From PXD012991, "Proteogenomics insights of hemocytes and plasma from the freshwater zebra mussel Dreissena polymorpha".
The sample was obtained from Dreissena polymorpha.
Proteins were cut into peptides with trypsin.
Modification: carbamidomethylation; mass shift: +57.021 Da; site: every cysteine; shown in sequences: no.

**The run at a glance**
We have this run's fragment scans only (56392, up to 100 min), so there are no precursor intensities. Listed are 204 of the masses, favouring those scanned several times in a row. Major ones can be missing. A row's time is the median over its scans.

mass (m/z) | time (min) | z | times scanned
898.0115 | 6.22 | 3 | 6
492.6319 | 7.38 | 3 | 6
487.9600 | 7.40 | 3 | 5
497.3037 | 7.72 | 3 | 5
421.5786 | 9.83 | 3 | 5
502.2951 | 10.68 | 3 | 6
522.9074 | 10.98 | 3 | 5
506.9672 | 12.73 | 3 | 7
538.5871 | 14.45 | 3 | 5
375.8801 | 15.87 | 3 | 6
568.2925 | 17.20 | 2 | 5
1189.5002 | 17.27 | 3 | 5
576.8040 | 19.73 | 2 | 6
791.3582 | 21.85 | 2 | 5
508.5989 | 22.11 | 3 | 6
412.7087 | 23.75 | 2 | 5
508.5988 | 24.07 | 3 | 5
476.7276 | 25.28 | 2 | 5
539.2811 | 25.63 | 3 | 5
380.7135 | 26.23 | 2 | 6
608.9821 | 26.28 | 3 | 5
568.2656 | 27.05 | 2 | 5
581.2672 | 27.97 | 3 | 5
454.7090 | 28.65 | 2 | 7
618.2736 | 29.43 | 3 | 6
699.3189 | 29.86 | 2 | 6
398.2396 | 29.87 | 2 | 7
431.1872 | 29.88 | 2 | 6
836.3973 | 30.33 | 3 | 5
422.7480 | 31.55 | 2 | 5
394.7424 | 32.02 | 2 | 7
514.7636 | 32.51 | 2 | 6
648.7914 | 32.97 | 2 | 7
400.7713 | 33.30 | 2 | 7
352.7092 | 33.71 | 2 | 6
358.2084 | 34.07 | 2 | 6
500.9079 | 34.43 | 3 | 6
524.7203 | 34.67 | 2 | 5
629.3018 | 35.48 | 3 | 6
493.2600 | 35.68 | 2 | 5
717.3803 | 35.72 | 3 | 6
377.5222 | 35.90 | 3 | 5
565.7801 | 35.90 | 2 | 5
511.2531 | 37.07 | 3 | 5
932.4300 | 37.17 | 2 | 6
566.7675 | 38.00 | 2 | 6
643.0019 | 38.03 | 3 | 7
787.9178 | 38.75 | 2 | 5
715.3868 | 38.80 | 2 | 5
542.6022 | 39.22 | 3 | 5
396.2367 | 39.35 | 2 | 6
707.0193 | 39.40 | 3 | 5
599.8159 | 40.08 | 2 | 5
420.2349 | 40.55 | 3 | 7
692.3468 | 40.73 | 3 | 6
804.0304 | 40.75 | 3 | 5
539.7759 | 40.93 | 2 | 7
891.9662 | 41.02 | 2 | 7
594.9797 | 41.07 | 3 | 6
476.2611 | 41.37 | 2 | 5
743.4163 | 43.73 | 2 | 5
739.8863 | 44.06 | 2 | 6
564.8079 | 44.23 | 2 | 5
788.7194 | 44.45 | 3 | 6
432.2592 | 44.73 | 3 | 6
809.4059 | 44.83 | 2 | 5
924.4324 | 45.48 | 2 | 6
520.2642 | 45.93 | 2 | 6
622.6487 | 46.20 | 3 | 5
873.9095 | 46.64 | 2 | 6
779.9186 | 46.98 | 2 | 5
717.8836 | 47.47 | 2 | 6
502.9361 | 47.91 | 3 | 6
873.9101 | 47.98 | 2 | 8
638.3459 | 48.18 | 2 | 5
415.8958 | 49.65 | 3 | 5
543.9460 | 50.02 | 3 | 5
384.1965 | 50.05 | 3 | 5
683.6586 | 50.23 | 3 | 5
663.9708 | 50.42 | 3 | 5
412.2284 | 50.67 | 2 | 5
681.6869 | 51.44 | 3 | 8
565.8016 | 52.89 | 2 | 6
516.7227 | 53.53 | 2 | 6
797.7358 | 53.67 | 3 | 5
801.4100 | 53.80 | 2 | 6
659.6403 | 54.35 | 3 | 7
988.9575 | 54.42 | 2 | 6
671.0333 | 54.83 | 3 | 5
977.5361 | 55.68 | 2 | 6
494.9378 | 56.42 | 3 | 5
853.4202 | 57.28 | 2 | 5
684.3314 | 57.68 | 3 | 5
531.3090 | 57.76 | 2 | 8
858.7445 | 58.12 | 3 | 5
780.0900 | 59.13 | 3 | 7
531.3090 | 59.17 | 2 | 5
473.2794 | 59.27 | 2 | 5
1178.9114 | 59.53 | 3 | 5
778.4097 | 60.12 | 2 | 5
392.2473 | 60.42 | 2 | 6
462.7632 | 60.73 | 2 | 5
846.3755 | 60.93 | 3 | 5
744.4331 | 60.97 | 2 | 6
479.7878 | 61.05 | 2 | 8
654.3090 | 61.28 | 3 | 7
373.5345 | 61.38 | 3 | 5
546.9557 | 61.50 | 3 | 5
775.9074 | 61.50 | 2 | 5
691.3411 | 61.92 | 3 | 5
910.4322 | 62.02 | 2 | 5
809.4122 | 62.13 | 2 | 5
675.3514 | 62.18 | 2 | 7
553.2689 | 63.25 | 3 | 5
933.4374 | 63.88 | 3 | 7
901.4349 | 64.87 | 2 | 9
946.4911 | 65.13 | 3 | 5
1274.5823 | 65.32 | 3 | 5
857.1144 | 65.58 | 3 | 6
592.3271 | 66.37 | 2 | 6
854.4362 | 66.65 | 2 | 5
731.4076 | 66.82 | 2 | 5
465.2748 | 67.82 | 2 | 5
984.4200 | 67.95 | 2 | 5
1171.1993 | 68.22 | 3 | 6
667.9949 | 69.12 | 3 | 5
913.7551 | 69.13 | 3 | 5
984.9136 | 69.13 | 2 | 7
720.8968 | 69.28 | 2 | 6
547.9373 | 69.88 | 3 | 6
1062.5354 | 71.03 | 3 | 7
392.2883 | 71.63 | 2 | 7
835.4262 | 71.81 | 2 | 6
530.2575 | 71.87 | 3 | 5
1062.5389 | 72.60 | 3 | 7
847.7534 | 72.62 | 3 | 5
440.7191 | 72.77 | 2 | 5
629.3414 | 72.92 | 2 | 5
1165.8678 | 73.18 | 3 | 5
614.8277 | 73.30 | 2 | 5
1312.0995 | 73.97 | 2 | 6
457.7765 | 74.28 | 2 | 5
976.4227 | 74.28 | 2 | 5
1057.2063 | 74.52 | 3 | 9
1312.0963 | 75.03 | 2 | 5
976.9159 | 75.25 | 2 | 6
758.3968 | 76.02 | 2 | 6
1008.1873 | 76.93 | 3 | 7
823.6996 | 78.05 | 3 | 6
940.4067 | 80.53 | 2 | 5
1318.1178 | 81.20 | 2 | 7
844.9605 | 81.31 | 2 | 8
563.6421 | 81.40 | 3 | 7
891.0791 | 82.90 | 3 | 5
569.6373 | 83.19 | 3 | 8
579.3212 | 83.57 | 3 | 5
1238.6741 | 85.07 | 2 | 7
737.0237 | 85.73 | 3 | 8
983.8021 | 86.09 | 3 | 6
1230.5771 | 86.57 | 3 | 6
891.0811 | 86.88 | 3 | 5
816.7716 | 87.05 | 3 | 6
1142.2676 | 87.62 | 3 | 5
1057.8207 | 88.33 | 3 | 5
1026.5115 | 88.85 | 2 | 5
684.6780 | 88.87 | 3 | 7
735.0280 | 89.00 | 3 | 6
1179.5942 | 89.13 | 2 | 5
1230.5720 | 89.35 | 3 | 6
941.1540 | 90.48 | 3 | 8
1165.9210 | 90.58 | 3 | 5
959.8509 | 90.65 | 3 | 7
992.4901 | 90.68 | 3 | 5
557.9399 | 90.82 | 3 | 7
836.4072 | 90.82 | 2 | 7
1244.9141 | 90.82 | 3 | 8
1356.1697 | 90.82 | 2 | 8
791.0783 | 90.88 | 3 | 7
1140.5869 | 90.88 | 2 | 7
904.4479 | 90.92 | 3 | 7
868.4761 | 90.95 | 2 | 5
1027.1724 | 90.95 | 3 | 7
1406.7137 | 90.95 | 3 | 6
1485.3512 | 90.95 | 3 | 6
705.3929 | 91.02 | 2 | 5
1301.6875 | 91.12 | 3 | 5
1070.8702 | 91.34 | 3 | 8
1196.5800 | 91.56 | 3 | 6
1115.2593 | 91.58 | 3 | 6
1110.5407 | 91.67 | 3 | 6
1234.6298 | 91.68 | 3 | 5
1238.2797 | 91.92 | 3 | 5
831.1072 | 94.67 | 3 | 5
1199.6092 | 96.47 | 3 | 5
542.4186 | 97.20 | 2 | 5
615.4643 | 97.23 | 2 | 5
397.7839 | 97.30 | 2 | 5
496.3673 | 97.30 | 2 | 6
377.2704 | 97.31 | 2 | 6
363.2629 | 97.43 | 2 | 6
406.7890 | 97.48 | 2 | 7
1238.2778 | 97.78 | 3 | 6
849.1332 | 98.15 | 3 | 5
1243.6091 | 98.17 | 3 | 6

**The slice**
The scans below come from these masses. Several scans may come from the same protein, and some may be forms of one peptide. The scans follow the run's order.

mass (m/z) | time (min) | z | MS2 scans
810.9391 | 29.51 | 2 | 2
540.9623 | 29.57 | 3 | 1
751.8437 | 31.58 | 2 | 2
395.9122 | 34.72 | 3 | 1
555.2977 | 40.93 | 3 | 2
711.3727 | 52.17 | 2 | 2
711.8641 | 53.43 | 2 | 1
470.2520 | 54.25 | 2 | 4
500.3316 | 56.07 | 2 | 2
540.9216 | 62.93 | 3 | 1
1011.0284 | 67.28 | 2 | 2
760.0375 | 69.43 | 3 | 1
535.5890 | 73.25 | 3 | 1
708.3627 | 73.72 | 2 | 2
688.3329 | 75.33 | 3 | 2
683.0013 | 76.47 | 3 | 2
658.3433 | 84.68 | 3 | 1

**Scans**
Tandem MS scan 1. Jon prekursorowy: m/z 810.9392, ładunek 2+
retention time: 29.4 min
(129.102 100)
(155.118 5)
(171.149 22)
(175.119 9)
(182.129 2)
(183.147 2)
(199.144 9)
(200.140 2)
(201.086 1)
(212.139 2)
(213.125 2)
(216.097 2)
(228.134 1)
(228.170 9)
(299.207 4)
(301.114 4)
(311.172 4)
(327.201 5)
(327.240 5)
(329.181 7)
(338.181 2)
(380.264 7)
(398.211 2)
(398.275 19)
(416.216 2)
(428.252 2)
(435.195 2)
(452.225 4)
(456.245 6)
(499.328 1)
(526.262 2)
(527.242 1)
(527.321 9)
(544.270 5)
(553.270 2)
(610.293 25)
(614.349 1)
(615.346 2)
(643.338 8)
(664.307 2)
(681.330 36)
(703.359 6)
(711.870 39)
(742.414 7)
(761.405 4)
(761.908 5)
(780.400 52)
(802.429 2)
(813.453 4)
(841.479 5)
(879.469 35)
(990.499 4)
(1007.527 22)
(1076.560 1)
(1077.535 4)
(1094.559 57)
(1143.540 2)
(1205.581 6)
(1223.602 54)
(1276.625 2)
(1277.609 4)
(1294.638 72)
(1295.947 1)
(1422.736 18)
Top candidate: VVKAESQVVAGTNYR (firm)
From: Cystatin (DPMN_056876, A0A9D4CTD3)
Ion assignments: 175.12: y(1) | 338.18: y(2) | 452.23: y(3) | 553.27: y(4) | 610.29: y(5) | 681.33: y(6) | 780.40: y(7) | 879.47: y(8) | 1007.53: y(9) | 1094.56: y(10) | 1223.60: y(11) | 1294.64: y(12) | 1422.74: y(13) | 711.87: y(13)++ | 761.41: y(14)++ | 199.14: b(2) | 327.24: b(3) | 398.28: b(4) | 527.32: b(5) | 614.35: b(6) | 742.41: b(7) | 841.48: b(8) | 435.20: y(3)-NH3 | 664.31: y(6)-NH3 | 990.50: y(9)-NH3 | 1077.54: y(10)-NH3 | 1205.58: y(11)-H2O | 1276.63: y(12)-H2O | 1277.61: y(12)-NH3 | 703.36: y(13)-NH3++ | 380.26: b(4)-H2O | 171.15: a(2) | 499.33: a(5) | 802.43: p-NH3++ | 200.14: internal KA | 201.09: internal AE | 216.10: internal SQ | 228.13: internal QV | 228.17: internal VK | 299.21: internal VKA | 311.17: internal KAE-H2O | 327.20: internal QVV | 329.18: internal KAE | 416.22: internal KAES | 428.25: internal VKAE | 761.91: y(14)++ isotope

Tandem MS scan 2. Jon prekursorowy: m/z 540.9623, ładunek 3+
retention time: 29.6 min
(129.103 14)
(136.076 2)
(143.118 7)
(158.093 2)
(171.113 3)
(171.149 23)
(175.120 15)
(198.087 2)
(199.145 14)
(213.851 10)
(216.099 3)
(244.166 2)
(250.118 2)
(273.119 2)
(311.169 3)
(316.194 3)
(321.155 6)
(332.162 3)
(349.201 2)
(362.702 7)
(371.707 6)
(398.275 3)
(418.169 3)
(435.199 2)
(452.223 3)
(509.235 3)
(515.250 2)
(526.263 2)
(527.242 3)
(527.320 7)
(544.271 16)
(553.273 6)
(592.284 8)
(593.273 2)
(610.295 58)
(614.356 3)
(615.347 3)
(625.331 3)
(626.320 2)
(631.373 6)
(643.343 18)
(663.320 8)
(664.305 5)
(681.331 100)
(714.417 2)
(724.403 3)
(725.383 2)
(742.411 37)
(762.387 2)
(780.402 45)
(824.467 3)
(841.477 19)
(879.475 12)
The same neutral mass as scan 1, at another charge and at about the same time. The peaks in common include scan 1's b(8), y(1), y(3), y(4), y(5), y(6), y(7) and y(8).
Top candidate: VVKAESQVVAGTNYR (firm)
From: Cystatin (DPMN_056876, A0A9D4CTD3)
Ion assignments: 175.12: y(1) | 452.22: y(3) | 553.27: y(4) | 610.30: y(5) | 681.33: y(6) | 780.40: y(7) | 879.48: y(8) | 199.15: b(2) | 398.28: b(4) | 527.32: b(5) | 614.36: b(6) | 742.41: b(7) | 371.71: b(7)++ | 841.48: b(8) | 158.09: y(1)-NH3 | 321.16: y(2)-NH3 | 435.20: y(3)-NH3 | 592.28: y(5)-H2O | 593.27: y(5)-NH3 | 663.32: y(6)-H2O | 664.31: y(6)-NH3 | 332.16: y(6)-H2O++ | 762.39: y(7)-H2O | 724.40: b(7)-H2O | 725.38: b(7)-NH3 | 362.70: b(7)-H2O++ | 171.15: a(2) | 714.42: a(7) | 143.12: internal VA-CO | 171.11: internal VA | 198.09: internal SQ-H2O | 216.10: internal SQ | 273.12: internal GTN | 136.08: immonium Y

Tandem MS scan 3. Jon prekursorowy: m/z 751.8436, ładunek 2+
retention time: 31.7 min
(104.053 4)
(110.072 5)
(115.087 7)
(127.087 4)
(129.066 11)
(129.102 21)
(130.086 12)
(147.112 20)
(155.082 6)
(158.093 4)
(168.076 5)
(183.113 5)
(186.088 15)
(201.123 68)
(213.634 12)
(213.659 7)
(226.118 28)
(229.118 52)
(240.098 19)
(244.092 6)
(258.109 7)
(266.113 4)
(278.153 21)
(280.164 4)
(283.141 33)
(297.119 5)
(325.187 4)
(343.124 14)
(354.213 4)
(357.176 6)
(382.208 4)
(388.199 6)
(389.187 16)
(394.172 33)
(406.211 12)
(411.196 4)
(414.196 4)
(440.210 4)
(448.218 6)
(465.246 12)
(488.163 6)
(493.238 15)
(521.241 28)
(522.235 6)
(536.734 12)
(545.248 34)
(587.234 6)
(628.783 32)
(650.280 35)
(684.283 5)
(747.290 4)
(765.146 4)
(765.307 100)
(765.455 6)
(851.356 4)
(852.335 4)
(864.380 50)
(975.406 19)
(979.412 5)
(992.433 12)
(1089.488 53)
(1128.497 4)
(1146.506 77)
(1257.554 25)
Top candidate: VEQGPQVDEDQMK (firm)
From: aldehyde dehydrogenase (NAD(+)) (DPMN_103504, A0A9D4HA63)
Ion assignments: 147.11: y(1) | 278.15: y(2) | 406.21: y(3) | 521.24: y(4) | 650.28: y(5) | 765.31: y(6) | 864.38: y(7) | 992.43: y(8) | 1089.49: y(9) | 545.25: y(9)++ | 1146.51: y(10) | 229.12: b(2) | 357.18: b(3) | 414.20: b(4) | 129.10: y(1)-H2O | 130.09: y(1)-NH3 | 388.20: y(3)-H2O | 389.19: y(3)-NH3 | 747.29: y(6)-H2O | 975.41: y(8)-NH3 | 536.73: y(9)-NH3++ | 1128.50: y(10)-H2O | 628.78: y(11)-H2O++ | 493.24: b(5)-H2O | 201.12: a(2) | 127.09: internal GP-CO | 155.08: internal GP | 158.09: internal QG-CO | 186.09: internal QG | 226.12: internal PQ | 240.10: internal EQ-H2O | 244.09: internal DQ | 258.11: internal EQ | 283.14: internal QGP | 325.19: internal PQV | 382.21: internal GPQV | 411.20: internal QGPQ | 440.21: internal PQVD | 488.16: internal DEDQ | 684.28: internal PQVDED | 104.05: immonium M

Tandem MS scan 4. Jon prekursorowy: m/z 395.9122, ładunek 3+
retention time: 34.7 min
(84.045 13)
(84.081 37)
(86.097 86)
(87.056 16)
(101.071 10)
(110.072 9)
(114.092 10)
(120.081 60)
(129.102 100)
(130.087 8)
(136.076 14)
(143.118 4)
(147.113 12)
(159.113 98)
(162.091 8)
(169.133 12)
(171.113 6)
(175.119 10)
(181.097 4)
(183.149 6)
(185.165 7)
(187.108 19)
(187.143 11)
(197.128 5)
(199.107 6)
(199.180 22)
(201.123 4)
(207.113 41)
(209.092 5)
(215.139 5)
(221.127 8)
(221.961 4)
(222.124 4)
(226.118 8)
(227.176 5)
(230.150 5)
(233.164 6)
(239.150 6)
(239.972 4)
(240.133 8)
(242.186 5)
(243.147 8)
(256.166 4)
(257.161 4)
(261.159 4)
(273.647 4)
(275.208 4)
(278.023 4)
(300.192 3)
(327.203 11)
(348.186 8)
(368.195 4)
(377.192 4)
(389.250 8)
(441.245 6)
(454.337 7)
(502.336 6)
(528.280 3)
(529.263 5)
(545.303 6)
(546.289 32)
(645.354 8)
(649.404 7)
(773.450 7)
Top candidate: SVIIKVPTKNS (firm)
From: aldehyde dehydrogenase (NAD(+)) (DPMN_103504, A0A9D4HA63)
Ion assignments: 348.19: y(3) | 546.29: y(5) | 273.65: y(5)++ | 645.35: y(6) | 773.45: y(7) | 187.11: b(2) | 300.19: b(3) | 528.28: y(5)-H2O | 529.26: y(5)-NH3 | 159.11: a(2) | 327.20: internal PTK | 441.25: internal PTKN | 454.34: internal VIIK | 84.08: immonium K-NH3 | 86.10: immonium L/I | 87.06: immonium N

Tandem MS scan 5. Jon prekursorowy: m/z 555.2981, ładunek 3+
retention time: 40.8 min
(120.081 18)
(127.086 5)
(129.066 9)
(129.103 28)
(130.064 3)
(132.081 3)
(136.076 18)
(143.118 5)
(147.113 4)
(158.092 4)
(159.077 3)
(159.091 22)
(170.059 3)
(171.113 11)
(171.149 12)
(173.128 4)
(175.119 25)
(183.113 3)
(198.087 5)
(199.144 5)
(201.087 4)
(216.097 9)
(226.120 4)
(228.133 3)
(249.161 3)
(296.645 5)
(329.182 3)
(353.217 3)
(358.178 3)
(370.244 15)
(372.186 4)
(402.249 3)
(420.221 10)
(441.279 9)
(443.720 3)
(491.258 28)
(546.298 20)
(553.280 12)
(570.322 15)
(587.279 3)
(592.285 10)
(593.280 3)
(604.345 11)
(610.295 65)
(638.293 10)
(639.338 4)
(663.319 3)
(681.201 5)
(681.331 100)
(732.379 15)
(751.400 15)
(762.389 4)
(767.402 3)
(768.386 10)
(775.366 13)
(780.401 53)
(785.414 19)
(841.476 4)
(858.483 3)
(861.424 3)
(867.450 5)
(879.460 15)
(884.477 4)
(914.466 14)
Against scan 2, the neutral mass is about 43.01 Da heavier. Recurring here: that scan's b(2), y(1), y(4), y(5), y(6), y(7) and y(8). Moved by the same mass: that scan's b(4) to 441.28, b(5) to 570.32, b(7) to 785.41, b(8) to 884.48.
Top candidate: VVK[Carbamyl]AESQVVAGTNYR (good)
From: Cystatin (DPMN_056876, A0A9D4CTD3)
Ion assignments: 175.12: y(1) | 553.28: y(4) | 610.30: y(5) | 681.33: y(6) | 780.40: y(7) | 879.46: y(8) | 199.14: b(2) | 370.24: b(3) | 441.28: b(4) | 570.32: b(5) | 329.18: b(6)++ | 785.41: b(7) | 884.48: b(8) | 158.09: y(1)-NH3 | 592.29: y(5)-H2O | 296.65: y(5)-H2O++ | 663.32: y(6)-H2O | 762.39: y(7)-H2O | 353.22: b(3)-NH3 | 639.34: b(6)-H2O | 767.40: b(7)-H2O | 768.39: b(7)-NH3 | 867.45: b(8)-NH3 | 171.15: a(2) | 129.07: internal AG | 143.12: internal VA-CO | 159.08: internal GT | 171.11: internal VA | 198.09: internal SQ-H2O | 201.09: internal AE | 216.10: internal SQ | 228.13: internal QV | 372.19: internal K[Carbamyl]AE | 136.08: immonium Y

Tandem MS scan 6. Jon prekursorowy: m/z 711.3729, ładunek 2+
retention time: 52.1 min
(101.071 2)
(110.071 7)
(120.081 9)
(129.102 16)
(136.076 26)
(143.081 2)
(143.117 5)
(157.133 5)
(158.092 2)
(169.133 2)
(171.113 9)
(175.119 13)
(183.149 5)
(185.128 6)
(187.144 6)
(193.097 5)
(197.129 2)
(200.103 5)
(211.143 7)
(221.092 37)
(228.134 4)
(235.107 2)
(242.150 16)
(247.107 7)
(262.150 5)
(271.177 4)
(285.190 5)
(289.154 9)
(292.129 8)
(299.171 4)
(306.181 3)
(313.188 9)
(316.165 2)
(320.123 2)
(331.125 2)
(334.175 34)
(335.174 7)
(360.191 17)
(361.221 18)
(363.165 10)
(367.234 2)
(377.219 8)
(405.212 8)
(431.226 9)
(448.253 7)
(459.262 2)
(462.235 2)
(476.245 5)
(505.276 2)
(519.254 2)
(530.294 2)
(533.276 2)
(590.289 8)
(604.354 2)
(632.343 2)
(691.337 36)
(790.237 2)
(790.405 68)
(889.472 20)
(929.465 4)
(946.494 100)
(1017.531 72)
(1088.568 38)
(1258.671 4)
Top candidate: YGLAAGVVTNDVSR (firm)
From: aldehyde dehydrogenase (NAD(+)) (DPMN_103504, A0A9D4HA63)
Ion assignments: 175.12: y(1) | 262.15: y(2) | 361.22: y(3) | 590.29: y(5) | 691.34: y(6) | 790.41: y(7) | 889.47: y(8) | 1017.53: y(10) | 1088.57: y(11) | 1258.67: y(13) | 221.09: b(2) | 334.18: b(3) | 405.21: b(4) | 476.25: b(5) | 533.28: b(6) | 632.34: b(7) | 946.49: b(10) | 158.09: y(1)-NH3 | 316.17: b(3)-H2O | 929.47: b(10)-NH3 | 193.10: a(2) | 306.18: a(3) | 377.22: a(4) | 448.25: a(5) | 505.28: a(6) | 143.08: internal AA | 143.12: internal GL-CO | 157.13: internal LA-CO | 171.11: internal GL | 185.13: internal LA | 200.10: internal AAG | 228.13: internal AGV | 242.15: internal GLA | 299.17: internal AAGV | 313.19: internal GLAA | 331.13: internal TND | 136.08: immonium Y

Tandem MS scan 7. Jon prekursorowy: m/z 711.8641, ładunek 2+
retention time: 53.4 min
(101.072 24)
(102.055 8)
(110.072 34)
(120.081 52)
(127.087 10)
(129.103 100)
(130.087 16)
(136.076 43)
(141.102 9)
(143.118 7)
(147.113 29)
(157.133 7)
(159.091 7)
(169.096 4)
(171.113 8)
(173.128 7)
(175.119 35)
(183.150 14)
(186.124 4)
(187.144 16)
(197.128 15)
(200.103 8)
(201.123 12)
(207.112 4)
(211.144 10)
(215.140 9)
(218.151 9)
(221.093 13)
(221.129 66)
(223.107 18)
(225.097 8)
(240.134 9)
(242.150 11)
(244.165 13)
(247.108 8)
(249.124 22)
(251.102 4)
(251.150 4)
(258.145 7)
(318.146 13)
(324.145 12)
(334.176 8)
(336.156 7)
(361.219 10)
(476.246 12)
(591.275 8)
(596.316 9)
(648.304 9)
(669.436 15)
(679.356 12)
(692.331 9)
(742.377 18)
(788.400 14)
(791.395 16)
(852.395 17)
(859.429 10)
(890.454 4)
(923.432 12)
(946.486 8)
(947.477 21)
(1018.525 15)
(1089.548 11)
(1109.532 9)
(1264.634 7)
Against scan 6, this peptide measures about 0.98 Da heavier. Recurring here: scan 6's b(2), b(3), b(5), y(1) and y(3). Moved by the same mass: that scan's b(10) to 947.48, y(5) to 591.28, y(6) to 692.33, y(7) to 791.40, y(8) to 890.45.
Top candidate: YGLAAGVVTN[Deamidated]DVSR (firm)
From: aldehyde dehydrogenase (NAD(+)) (DPMN_103504, A0A9D4HA63)
Ion assignments: 175.12: y(1) | 361.22: y(3) | 591.28: y(5) | 692.33: y(6) | 791.40: y(7) | 890.45: y(8) | 1018.53: y(10) | 1089.55: y(11) | 221.09: b(2) | 334.18: b(3) | 476.25: b(5) | 947.48: b(10) | 200.10: internal AAG | 242.15: internal GLA | 136.08: immonium Y

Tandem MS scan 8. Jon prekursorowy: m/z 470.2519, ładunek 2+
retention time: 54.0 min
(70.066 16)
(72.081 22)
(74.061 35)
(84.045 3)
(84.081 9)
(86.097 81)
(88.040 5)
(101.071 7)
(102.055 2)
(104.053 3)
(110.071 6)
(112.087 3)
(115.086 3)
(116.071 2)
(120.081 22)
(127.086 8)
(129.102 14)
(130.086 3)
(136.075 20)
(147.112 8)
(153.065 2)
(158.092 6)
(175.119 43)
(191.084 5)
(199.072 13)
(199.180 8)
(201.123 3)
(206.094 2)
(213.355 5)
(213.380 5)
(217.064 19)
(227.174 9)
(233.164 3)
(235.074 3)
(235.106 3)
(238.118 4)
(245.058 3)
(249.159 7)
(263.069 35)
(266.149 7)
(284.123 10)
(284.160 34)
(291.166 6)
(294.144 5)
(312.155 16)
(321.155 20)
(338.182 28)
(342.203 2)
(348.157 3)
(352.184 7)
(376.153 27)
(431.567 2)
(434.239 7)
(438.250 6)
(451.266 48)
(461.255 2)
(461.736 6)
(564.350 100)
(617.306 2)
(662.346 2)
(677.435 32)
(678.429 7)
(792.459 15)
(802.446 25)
Top candidate: M[Oxidation]DILLYR (firm)
From: Cystatin (DPMN_056876, A0A9D4CTD3)
Ion assignments: 175.12: y(1) | 338.18: y(2) | 451.27: y(3) | 564.35: y(4) | 677.44: y(5) | 792.46: y(6) | 263.07: b(2) | 376.15: b(3) | 158.09: y(1)-NH3 | 321.16: y(2)-NH3 | 434.24: y(3)-NH3 | 199.07: b(2)-CH4SO | 245.06: b(2)-H2O | 312.16: b(3)-CH4SO | 235.07: a(2) | 348.16: a(3) | 438.25: p-CH4SO++ | 461.74: p-NH3++ | 199.18: internal IL-CO | 227.17: internal IL | 342.20: internal DIL | 86.10: immonium L/I | 88.04: immonium D | 104.05: immonium M | 112.09: immonium R-NH3 | 136.08: immonium Y

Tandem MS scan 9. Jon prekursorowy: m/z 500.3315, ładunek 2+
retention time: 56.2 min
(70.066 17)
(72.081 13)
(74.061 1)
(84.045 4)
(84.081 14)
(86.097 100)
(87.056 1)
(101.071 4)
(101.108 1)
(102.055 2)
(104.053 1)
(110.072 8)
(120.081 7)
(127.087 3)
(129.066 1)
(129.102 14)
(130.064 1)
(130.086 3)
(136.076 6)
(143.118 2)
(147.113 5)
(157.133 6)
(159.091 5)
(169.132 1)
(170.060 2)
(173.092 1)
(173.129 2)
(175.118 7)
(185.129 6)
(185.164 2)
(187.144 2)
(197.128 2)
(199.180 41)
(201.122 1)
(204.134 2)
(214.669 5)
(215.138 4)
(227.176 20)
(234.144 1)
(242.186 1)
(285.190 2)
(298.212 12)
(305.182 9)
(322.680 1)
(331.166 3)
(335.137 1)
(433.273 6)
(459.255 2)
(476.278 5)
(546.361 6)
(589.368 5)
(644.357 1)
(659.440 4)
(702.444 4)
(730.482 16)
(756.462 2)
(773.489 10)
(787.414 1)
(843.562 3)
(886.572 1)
Top candidate: ILALIK[Carbamyl]TGK (good)
From: aldehyde dehydrogenase (NAD(+)) (DPMN_103504, A0A9D4HA63)
Ion assignments: 147.11: y(1) | 204.13: y(2) | 305.18: y(3) | 476.28: y(4) | 589.37: y(5) | 702.44: y(6) | 773.49: y(7) | 886.57: y(8) | 227.18: b(2) | 298.21: b(3) | 129.10: y(1)-H2O | 130.09: y(1)-NH3 | 459.26: y(4)-NH3 | 756.46: y(7)-NH3 | 199.18: a(2) | 157.13: internal LA-CO | 185.13: internal LA | 285.19: internal IK[Carbamyl] | 74.06: immonium T | 84.08: immonium K-NH3 | 86.10: immonium L/I | 101.11: immonium K

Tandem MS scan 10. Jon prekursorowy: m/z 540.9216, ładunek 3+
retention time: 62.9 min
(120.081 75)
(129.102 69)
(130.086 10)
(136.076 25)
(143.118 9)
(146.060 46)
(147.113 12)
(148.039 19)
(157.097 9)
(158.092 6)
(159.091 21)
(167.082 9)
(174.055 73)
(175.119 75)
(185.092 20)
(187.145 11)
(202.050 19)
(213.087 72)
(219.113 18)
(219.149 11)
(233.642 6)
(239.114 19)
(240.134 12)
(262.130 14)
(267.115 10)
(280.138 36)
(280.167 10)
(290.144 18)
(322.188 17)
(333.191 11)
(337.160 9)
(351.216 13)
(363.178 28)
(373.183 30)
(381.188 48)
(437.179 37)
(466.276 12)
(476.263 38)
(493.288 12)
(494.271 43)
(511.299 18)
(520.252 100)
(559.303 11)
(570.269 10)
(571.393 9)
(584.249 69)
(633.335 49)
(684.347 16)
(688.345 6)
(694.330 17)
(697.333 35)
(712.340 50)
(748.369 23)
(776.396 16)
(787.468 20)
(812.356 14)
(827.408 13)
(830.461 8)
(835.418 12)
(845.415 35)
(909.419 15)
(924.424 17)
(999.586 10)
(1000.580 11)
Top candidate: AAHTLW[Dioxidation]PDLFM[Oxidation]DR (good)
From: Cystatin (DPMN_056876, A0A9D4CTD3)
Ion assignments: 175.12: y(1) | 290.14: y(2) | 437.18: y(3) | 584.25: y(4) | 697.33: y(5) | 812.36: y(6) | 909.42: y(7) | 280.14: b(3) | 381.19: b(4) | 494.27: b(5) | 712.34: b(6) | 924.42: b(8) | 158.09: y(1)-NH3 | 373.18: y(3)-CH4SO | 520.25: y(4)-CH4SO | 633.34: y(5)-CH4SO | 845.42: y(7)-CH4SO | 262.13: b(3)-H2O | 363.18: b(4)-H2O | 476.26: b(5)-H2O | 694.33: b(6)-H2O | 466.28: a(5) | 684.35: a(6) | 185.09: internal PD-CO | 213.09: internal PD | 239.11: internal HT | 570.27: internal HTLW[Dioxidation] | 120.08: immonium F | 159.09: immonium W

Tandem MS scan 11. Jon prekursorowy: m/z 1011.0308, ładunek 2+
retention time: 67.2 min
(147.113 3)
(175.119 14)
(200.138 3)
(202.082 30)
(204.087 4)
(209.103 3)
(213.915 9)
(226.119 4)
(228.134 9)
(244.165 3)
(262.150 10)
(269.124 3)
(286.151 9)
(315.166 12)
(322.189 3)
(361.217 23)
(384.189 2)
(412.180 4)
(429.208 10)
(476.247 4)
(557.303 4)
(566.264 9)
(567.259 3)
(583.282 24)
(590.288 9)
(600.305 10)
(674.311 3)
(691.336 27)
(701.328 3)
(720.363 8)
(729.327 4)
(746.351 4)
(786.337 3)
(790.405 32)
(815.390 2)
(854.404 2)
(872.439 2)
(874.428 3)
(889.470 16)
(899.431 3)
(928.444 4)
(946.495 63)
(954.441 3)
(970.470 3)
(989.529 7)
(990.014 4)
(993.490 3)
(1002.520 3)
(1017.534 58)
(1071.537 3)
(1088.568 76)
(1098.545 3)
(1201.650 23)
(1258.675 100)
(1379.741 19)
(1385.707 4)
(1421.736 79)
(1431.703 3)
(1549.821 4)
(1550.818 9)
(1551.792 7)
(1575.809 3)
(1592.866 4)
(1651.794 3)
Against scan 6, the neutral mass is about 599.32 Da heavier. The peaks in common include that scan's y(3), y(5), y(6), y(7), y(8), y(10), y(11) and y(13).
Top candidate: SNLNK[Carbamyl]YGLAAGVVTNDVSR (good)
From: aldehyde dehydrogenase (NAD(+)) (DPMN_103504, A0A9D4HA63)
Ion assignments: 175.12: y(1) | 262.15: y(2) | 361.22: y(3) | 476.25: y(4) | 590.29: y(5) | 691.34: y(6) | 790.41: y(7) | 889.47: y(8) | 946.50: y(9) | 1017.53: y(10) | 1088.57: y(11) | 1201.65: y(12) | 1258.68: y(13) | 1421.74: y(14) | 202.08: b(2) | 315.17: b(3) | 429.21: b(4) | 600.31: b(5) | 674.31: y(6)-NH3 | 872.44: y(8)-NH3 | 1071.54: y(11)-NH3 | 1575.81: y(15)-NH3 | 412.18: b(4)-NH3 | 583.28: b(5)-NH3 | 746.35: b(6)-NH3 | 200.14: internal NL-CO | 228.13: internal NL | 286.15: internal NK[Carbamyl]

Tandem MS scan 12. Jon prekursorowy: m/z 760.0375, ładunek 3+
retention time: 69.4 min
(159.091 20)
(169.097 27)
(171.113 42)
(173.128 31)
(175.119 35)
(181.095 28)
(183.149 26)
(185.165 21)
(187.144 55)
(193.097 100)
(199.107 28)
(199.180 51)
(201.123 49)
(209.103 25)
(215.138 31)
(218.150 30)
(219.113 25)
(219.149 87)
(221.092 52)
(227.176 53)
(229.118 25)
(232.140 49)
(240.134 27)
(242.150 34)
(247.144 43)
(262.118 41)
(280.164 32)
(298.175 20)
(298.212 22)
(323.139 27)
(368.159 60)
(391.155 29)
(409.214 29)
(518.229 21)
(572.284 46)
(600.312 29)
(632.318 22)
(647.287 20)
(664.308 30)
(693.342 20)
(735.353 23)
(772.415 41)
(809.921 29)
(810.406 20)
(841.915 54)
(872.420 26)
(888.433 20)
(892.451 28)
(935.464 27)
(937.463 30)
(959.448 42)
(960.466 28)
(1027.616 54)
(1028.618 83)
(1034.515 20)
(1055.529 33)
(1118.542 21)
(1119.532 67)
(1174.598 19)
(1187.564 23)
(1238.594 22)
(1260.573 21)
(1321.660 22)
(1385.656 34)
Top candidate: GYFVEPTVFSDVKDDM[Oxidation]TIAK (good)
From: aldehyde dehydrogenase (NAD(+)) (DPMN_103504, A0A9D4HA63)
Ion assignments: 218.15: y(2) | 937.46: y(8) | 1238.59: y(11) | 1385.66: y(12) | 693.34: y(12)++ | 841.92: y(15)++ | 221.09: b(2) | 368.16: b(3) | 201.12: y(2)-NH3 | 1174.60: y(11)-CH4SO | 1321.66: y(12)-CH4SO | 809.92: y(15)-CH4SO++ | 193.10: a(2) | 280.16: internal PTV-H2O | 298.18: internal PTV

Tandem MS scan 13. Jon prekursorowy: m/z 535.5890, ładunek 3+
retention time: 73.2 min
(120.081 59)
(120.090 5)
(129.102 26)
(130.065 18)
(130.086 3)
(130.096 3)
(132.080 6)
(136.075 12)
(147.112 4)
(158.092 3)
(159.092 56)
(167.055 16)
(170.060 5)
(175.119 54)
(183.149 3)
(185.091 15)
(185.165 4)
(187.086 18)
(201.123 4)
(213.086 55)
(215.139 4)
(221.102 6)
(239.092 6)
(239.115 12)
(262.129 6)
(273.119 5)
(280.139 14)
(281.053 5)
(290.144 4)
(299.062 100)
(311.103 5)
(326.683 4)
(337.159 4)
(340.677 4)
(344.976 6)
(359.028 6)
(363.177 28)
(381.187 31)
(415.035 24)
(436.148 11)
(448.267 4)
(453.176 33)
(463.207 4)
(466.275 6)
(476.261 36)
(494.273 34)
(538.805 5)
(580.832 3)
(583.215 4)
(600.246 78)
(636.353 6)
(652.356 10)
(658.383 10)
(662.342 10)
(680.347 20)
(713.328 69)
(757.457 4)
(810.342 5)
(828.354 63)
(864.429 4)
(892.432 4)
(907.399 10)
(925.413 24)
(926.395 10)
Against scan 10, this peptide measures about 16.00 Da lighter. The peaks in common include scan 10's b(3), b(4), b(5), y(1) and y(2).
Top candidate: AAHTLWPDLFM[Dioxidation]DR (good)
From: Cystatin (DPMN_056876, A0A9D4CTD3)
Ion assignments: 175.12: y(1) | 290.14: y(2) | 453.18: y(3) | 600.25: y(4) | 713.33: y(5) | 828.35: y(6) | 925.41: y(7) | 463.21: y(7)++ | 280.14: b(3) | 381.19: b(4) | 494.27: b(5) | 680.35: b(6) | 340.68: b(6)++ | 892.43: b(8) | 158.09: y(1)-NH3 | 273.12: y(2)-NH3 | 436.15: y(3)-NH3 | 583.22: y(4)-NH3 | 810.34: y(6)-H2O | 907.40: y(7)-H2O | 262.13: b(3)-H2O | 363.18: b(4)-H2O | 476.26: b(5)-H2O | 662.34: b(6)-H2O | 466.28: a(5) | 652.36: a(6) | 864.43: a(8) | 185.09: internal PD-CO | 213.09: internal PD | 215.14: internal TL | 221.10: internal HT-H2O | 239.12: internal HT | 311.10: internal FM[Dioxidation] | 120.08: immonium F | 159.09: immonium W

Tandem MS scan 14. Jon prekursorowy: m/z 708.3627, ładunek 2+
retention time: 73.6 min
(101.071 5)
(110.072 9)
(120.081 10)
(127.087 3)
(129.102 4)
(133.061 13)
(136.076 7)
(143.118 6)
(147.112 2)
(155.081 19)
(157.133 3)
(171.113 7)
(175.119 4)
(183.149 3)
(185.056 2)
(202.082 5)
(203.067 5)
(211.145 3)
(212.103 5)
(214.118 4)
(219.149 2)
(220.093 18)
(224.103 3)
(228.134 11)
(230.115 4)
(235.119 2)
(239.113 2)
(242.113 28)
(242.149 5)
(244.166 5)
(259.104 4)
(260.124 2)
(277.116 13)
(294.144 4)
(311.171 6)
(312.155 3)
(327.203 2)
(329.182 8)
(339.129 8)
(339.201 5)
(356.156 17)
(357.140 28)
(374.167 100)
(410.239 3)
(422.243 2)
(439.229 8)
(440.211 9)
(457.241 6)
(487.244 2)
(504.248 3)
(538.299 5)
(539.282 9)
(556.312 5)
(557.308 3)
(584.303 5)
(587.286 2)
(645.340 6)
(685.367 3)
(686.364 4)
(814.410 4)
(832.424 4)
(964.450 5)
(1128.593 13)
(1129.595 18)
Top candidate: QTVQVFEPLPGSN (firm)
From: Cystatin (DPMN_056876, A0A9D4CTD3)
Ion assignments: 133.06: y(1) | 220.09: y(2) | 277.12: y(3) | 374.17: y(4) | 487.24: y(5) | 584.30: y(6) | 230.12: b(2) | 329.18: b(3) | 457.24: b(4) | 556.31: b(5) | 832.42: b(7) | 202.08: y(2)-H2O | 203.07: y(2)-NH3 | 259.10: y(3)-H2O | 356.16: y(4)-H2O | 357.14: y(4)-NH3 | 212.10: b(2)-H2O | 311.17: b(3)-H2O | 312.16: b(3)-NH3 | 439.23: b(4)-H2O | 440.21: b(4)-NH3 | 538.30: b(5)-H2O | 539.28: b(5)-NH3 | 685.37: b(6)-H2O | 686.36: b(6)-NH3 | 814.41: b(7)-H2O | 101.07: a(1) | 127.09: internal PG-CO | 155.08: internal PG | 183.15: internal PL-CO | 211.15: internal PL | 224.10: internal PGS-H2O | 228.13: internal VQ | 242.11: internal PGS | 327.20: internal VQV | 504.25: internal QVFE | 120.08: immonium F

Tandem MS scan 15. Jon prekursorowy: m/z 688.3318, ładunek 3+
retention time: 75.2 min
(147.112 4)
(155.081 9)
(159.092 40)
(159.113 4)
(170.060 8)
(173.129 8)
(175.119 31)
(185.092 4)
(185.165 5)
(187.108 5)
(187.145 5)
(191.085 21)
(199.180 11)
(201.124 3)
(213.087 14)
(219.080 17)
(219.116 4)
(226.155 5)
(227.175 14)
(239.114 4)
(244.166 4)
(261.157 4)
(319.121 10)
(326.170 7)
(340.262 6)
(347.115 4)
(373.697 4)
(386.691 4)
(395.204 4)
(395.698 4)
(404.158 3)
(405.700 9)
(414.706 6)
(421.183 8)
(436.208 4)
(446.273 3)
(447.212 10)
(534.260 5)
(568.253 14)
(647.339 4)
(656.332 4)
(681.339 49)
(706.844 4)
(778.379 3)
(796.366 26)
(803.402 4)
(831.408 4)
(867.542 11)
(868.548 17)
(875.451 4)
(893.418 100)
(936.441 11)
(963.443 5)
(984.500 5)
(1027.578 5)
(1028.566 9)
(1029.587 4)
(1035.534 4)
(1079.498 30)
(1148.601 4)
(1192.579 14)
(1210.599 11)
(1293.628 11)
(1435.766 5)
Top candidate: M[Oxidation]ATK[Carbamyl]AAHTLWPDLFMDR (good)
From: Cystatin (DPMN_056876, A0A9D4CTD3)
Ion assignments: 175.12: y(1) | 421.18: y(3) | 568.25: y(4) | 681.34: y(5) | 796.37: y(6) | 893.42: y(7) | 447.21: y(7)++ | 1079.50: y(8) | 1192.58: y(9) | 1293.63: y(10) | 219.08: b(2) | 436.21: b(8)++ | 984.50: b(9) | 404.16: y(3)-NH3 | 706.84: y(11)-H2O++ | 155.08: b(2)-CH4SO | 191.09: a(2) | 185.09: internal PD-CO | 213.09: internal PD | 239.11: internal HT | 261.16: internal LF | 326.17: internal PDL | 159.09: immonium W

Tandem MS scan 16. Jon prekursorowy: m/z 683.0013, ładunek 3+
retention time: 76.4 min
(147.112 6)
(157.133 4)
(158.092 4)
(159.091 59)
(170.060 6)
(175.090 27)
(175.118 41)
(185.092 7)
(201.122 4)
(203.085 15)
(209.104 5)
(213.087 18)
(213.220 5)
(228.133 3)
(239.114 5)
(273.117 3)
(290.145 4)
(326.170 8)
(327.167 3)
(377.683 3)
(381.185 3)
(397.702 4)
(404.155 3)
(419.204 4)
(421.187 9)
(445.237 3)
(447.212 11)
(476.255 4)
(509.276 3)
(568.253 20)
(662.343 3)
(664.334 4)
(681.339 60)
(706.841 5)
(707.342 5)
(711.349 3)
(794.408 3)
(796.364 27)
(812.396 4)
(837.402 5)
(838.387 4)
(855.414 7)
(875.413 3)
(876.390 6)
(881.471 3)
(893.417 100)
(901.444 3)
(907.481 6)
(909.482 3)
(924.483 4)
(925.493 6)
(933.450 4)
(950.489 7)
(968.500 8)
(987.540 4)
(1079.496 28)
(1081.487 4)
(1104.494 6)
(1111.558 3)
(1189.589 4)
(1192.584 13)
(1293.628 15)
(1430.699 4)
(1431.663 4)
Compared with scan 15, this peptide measures about 15.99 Da lighter. Shared peaks include that scan's y(4), y(5), y(6), y(7), y(7)++, y(8), y(9) and y(10). Moved by the same mass: that scan's b(2) to 203.09, b(9) to 968.50.
Top candidate: MATK[Carbamyl]AAHTLWPDLFMDR (good)
From: Cystatin (DPMN_056876, A0A9D4CTD3)
Ion assignments: 175.12: y(1) | 290.15: y(2) | 421.19: y(3) | 568.25: y(4) | 681.34: y(5) | 796.36: y(6) | 893.42: y(7) | 447.21: y(7)++ | 1079.50: y(8) | 1192.58: y(9) | 1293.63: y(10) | 1430.70: y(11) | 203.09: b(2) | 377.68: b(7)++ | 855.41: b(8) | 968.50: b(9) | 158.09: y(1)-NH3 | 273.12: y(2)-NH3 | 404.16: y(3)-NH3 | 875.41: y(7)-H2O | 876.39: y(7)-NH3 | 706.84: y(11)-H2O++ | 837.40: b(8)-H2O | 838.39: b(8)-NH3 | 419.20: b(8)-H2O++ | 950.49: b(9)-H2O | 175.09: a(2) | 185.09: internal PD-CO | 209.10: internal AH | 213.09: internal PD | 239.11: internal HT | 326.17: internal PDL | 381.19: internal AAHT | 159.09: immonium W | 707.34: y(11)-H2O++ isotope

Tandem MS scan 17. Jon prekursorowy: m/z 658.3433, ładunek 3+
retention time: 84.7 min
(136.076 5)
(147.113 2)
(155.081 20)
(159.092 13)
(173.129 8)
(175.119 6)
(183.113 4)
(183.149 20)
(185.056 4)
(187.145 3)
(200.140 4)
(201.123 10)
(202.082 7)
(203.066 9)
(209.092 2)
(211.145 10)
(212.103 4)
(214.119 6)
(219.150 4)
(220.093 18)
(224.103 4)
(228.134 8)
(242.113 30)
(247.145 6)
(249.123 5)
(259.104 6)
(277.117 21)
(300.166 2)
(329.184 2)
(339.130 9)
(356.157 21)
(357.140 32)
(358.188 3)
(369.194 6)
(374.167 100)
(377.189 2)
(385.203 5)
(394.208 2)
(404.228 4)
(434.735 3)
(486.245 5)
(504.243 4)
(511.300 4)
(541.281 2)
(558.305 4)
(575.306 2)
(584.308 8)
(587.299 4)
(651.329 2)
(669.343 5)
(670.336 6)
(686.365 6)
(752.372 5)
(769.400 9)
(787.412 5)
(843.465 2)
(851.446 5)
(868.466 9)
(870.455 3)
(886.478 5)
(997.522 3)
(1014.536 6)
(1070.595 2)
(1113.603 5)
Compared with scan 14, this peptide measures about 557.30 Da heavier. The peaks in common include that scan's y(2), y(3), y(4) and y(6). Moved by the same mass: that scan's b(2) to 787.41 (b(6) here), b(3) to 886.48 (b(7) here), b(4) to 1014.54 (b(8) here), b(5) to 1113.60 (b(9) here).
Top candidate: VTWK[Carbamyl]QTVQVFEPLPGSN (good)
From: Cystatin (DPMN_056876, A0A9D4CTD3)
Ion assignments: 220.09: y(2) | 277.12: y(3) | 374.17: y(4) | 584.31: y(6) | 201.12: b(2) | 558.31: b(4) | 686.37: b(5) | 787.41: b(6) | 394.21: b(6)++ | 886.48: b(7) | 1014.54: b(8) | 1113.60: b(9) | 202.08: y(2)-H2O | 203.07: y(2)-NH3 | 259.10: y(3)-H2O | 356.16: y(4)-H2O | 357.14: y(4)-NH3 | 183.11: b(2)-H2O | 369.19: b(3)-H2O | 541.28: b(4)-NH3 | 669.34: b(5)-NH3 | 769.40: b(6)-H2O | 385.20: b(6)-H2O++ | 868.47: b(7)-H2O | 434.74: b(7)-H2O++ | 997.52: b(8)-NH3 | 173.13: a(2) | 155.08: internal PG | 183.15: internal PL-CO | 200.14: internal VQ-CO | 211.15: internal PL | 219.15: internal VF-CO | 224.10: internal PGS-H2O | 228.13: internal VQ | 242.11: internal PGS | 247.15: internal VF | 300.17: internal K[Carbamyl]Q | 329.18: internal QTV | 358.19: internal WK[Carbamyl] | 486.25: internal WK[Carbamyl]Q | 504.24: internal QVFE | 159.09: immonium W

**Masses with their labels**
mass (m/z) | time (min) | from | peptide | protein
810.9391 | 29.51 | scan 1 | VVKAESQVVAGTNYR | Cystatin (A0A9D4CTD3)
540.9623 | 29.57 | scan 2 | VVKAESQVVAGTNYR | Cystatin (A0A9D4CTD3)
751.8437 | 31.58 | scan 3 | VEQGPQVDEDQMK | aldehyde dehydrogenase (NAD(+)) (A0A9D4HA63)
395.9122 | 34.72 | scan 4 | SVIIKVPTKNS | aldehyde dehydrogenase (NAD(+)) (A0A9D4HA63)
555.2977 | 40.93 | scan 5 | VVK[Carbamyl]AESQVVAGTNYR | Cystatin (A0A9D4CTD3)
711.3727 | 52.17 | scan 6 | YGLAAGVVTNDVSR | aldehyde dehydrogenase (NAD(+)) (A0A9D4HA63)
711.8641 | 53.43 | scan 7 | YGLAAGVVTN[Deamidated]DVSR | aldehyde dehydrogenase (NAD(+)) (A0A9D4HA63)
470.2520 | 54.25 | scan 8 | M[Oxidation]DILLYR | Cystatin (A0A9D4CTD3)
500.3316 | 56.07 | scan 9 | ILALIK[Carbamyl]TGK | aldehyde dehydrogenase (NAD(+)) (A0A9D4HA63)
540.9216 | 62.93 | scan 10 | AAHTLW[Dioxidation]PDLFM[Oxidation]DR | Cystatin (A0A9D4CTD3)
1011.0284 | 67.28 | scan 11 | SNLNK[Carbamyl]YGLAAGVVTNDVSR | aldehyde dehydrogenase (NAD(+)) (A0A9D4HA63)
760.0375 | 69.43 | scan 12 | GYFVEPTVFSDVKDDM[Oxidation]TIAK | aldehyde dehydrogenase (NAD(+)) (A0A9D4HA63)
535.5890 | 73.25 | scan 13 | AAHTLWPDLFM[Dioxidation]DR | Cystatin (A0A9D4CTD3)
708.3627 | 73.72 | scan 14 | QTVQVFEPLPGSN | Cystatin (A0A9D4CTD3)
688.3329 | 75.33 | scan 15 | M[Oxidation]ATK[Carbamyl]AAHTLWPDLFMDR | Cystatin (A0A9D4CTD3)
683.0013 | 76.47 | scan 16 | MATK[Carbamyl]AAHTLWPDLFMDR | Cystatin (A0A9D4CTD3)
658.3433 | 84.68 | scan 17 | VTWK[Carbamyl]QTVQVFEPLPGSN | Cystatin (A0A9D4CTD3)

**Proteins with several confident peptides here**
- Scans 1, 2, 5, 8, 10, 13, 14, 15, 16 and 17: 6 peptides of Cystatin (DPMN_056876, A0A9D4CTD3). These scans cover residues 1-39 and 45-61 of its 61 residues.
- Scans 3, 4, 6, 7, 9, 11 and 12: 6 peptides of aldehyde dehydrogenase (NAD(+)) (DPMN_103504, A0A9D4HA63). These scans cover residues 359-371, 373-381, 398-417, 440-458 and 510-520 of its 520 residues.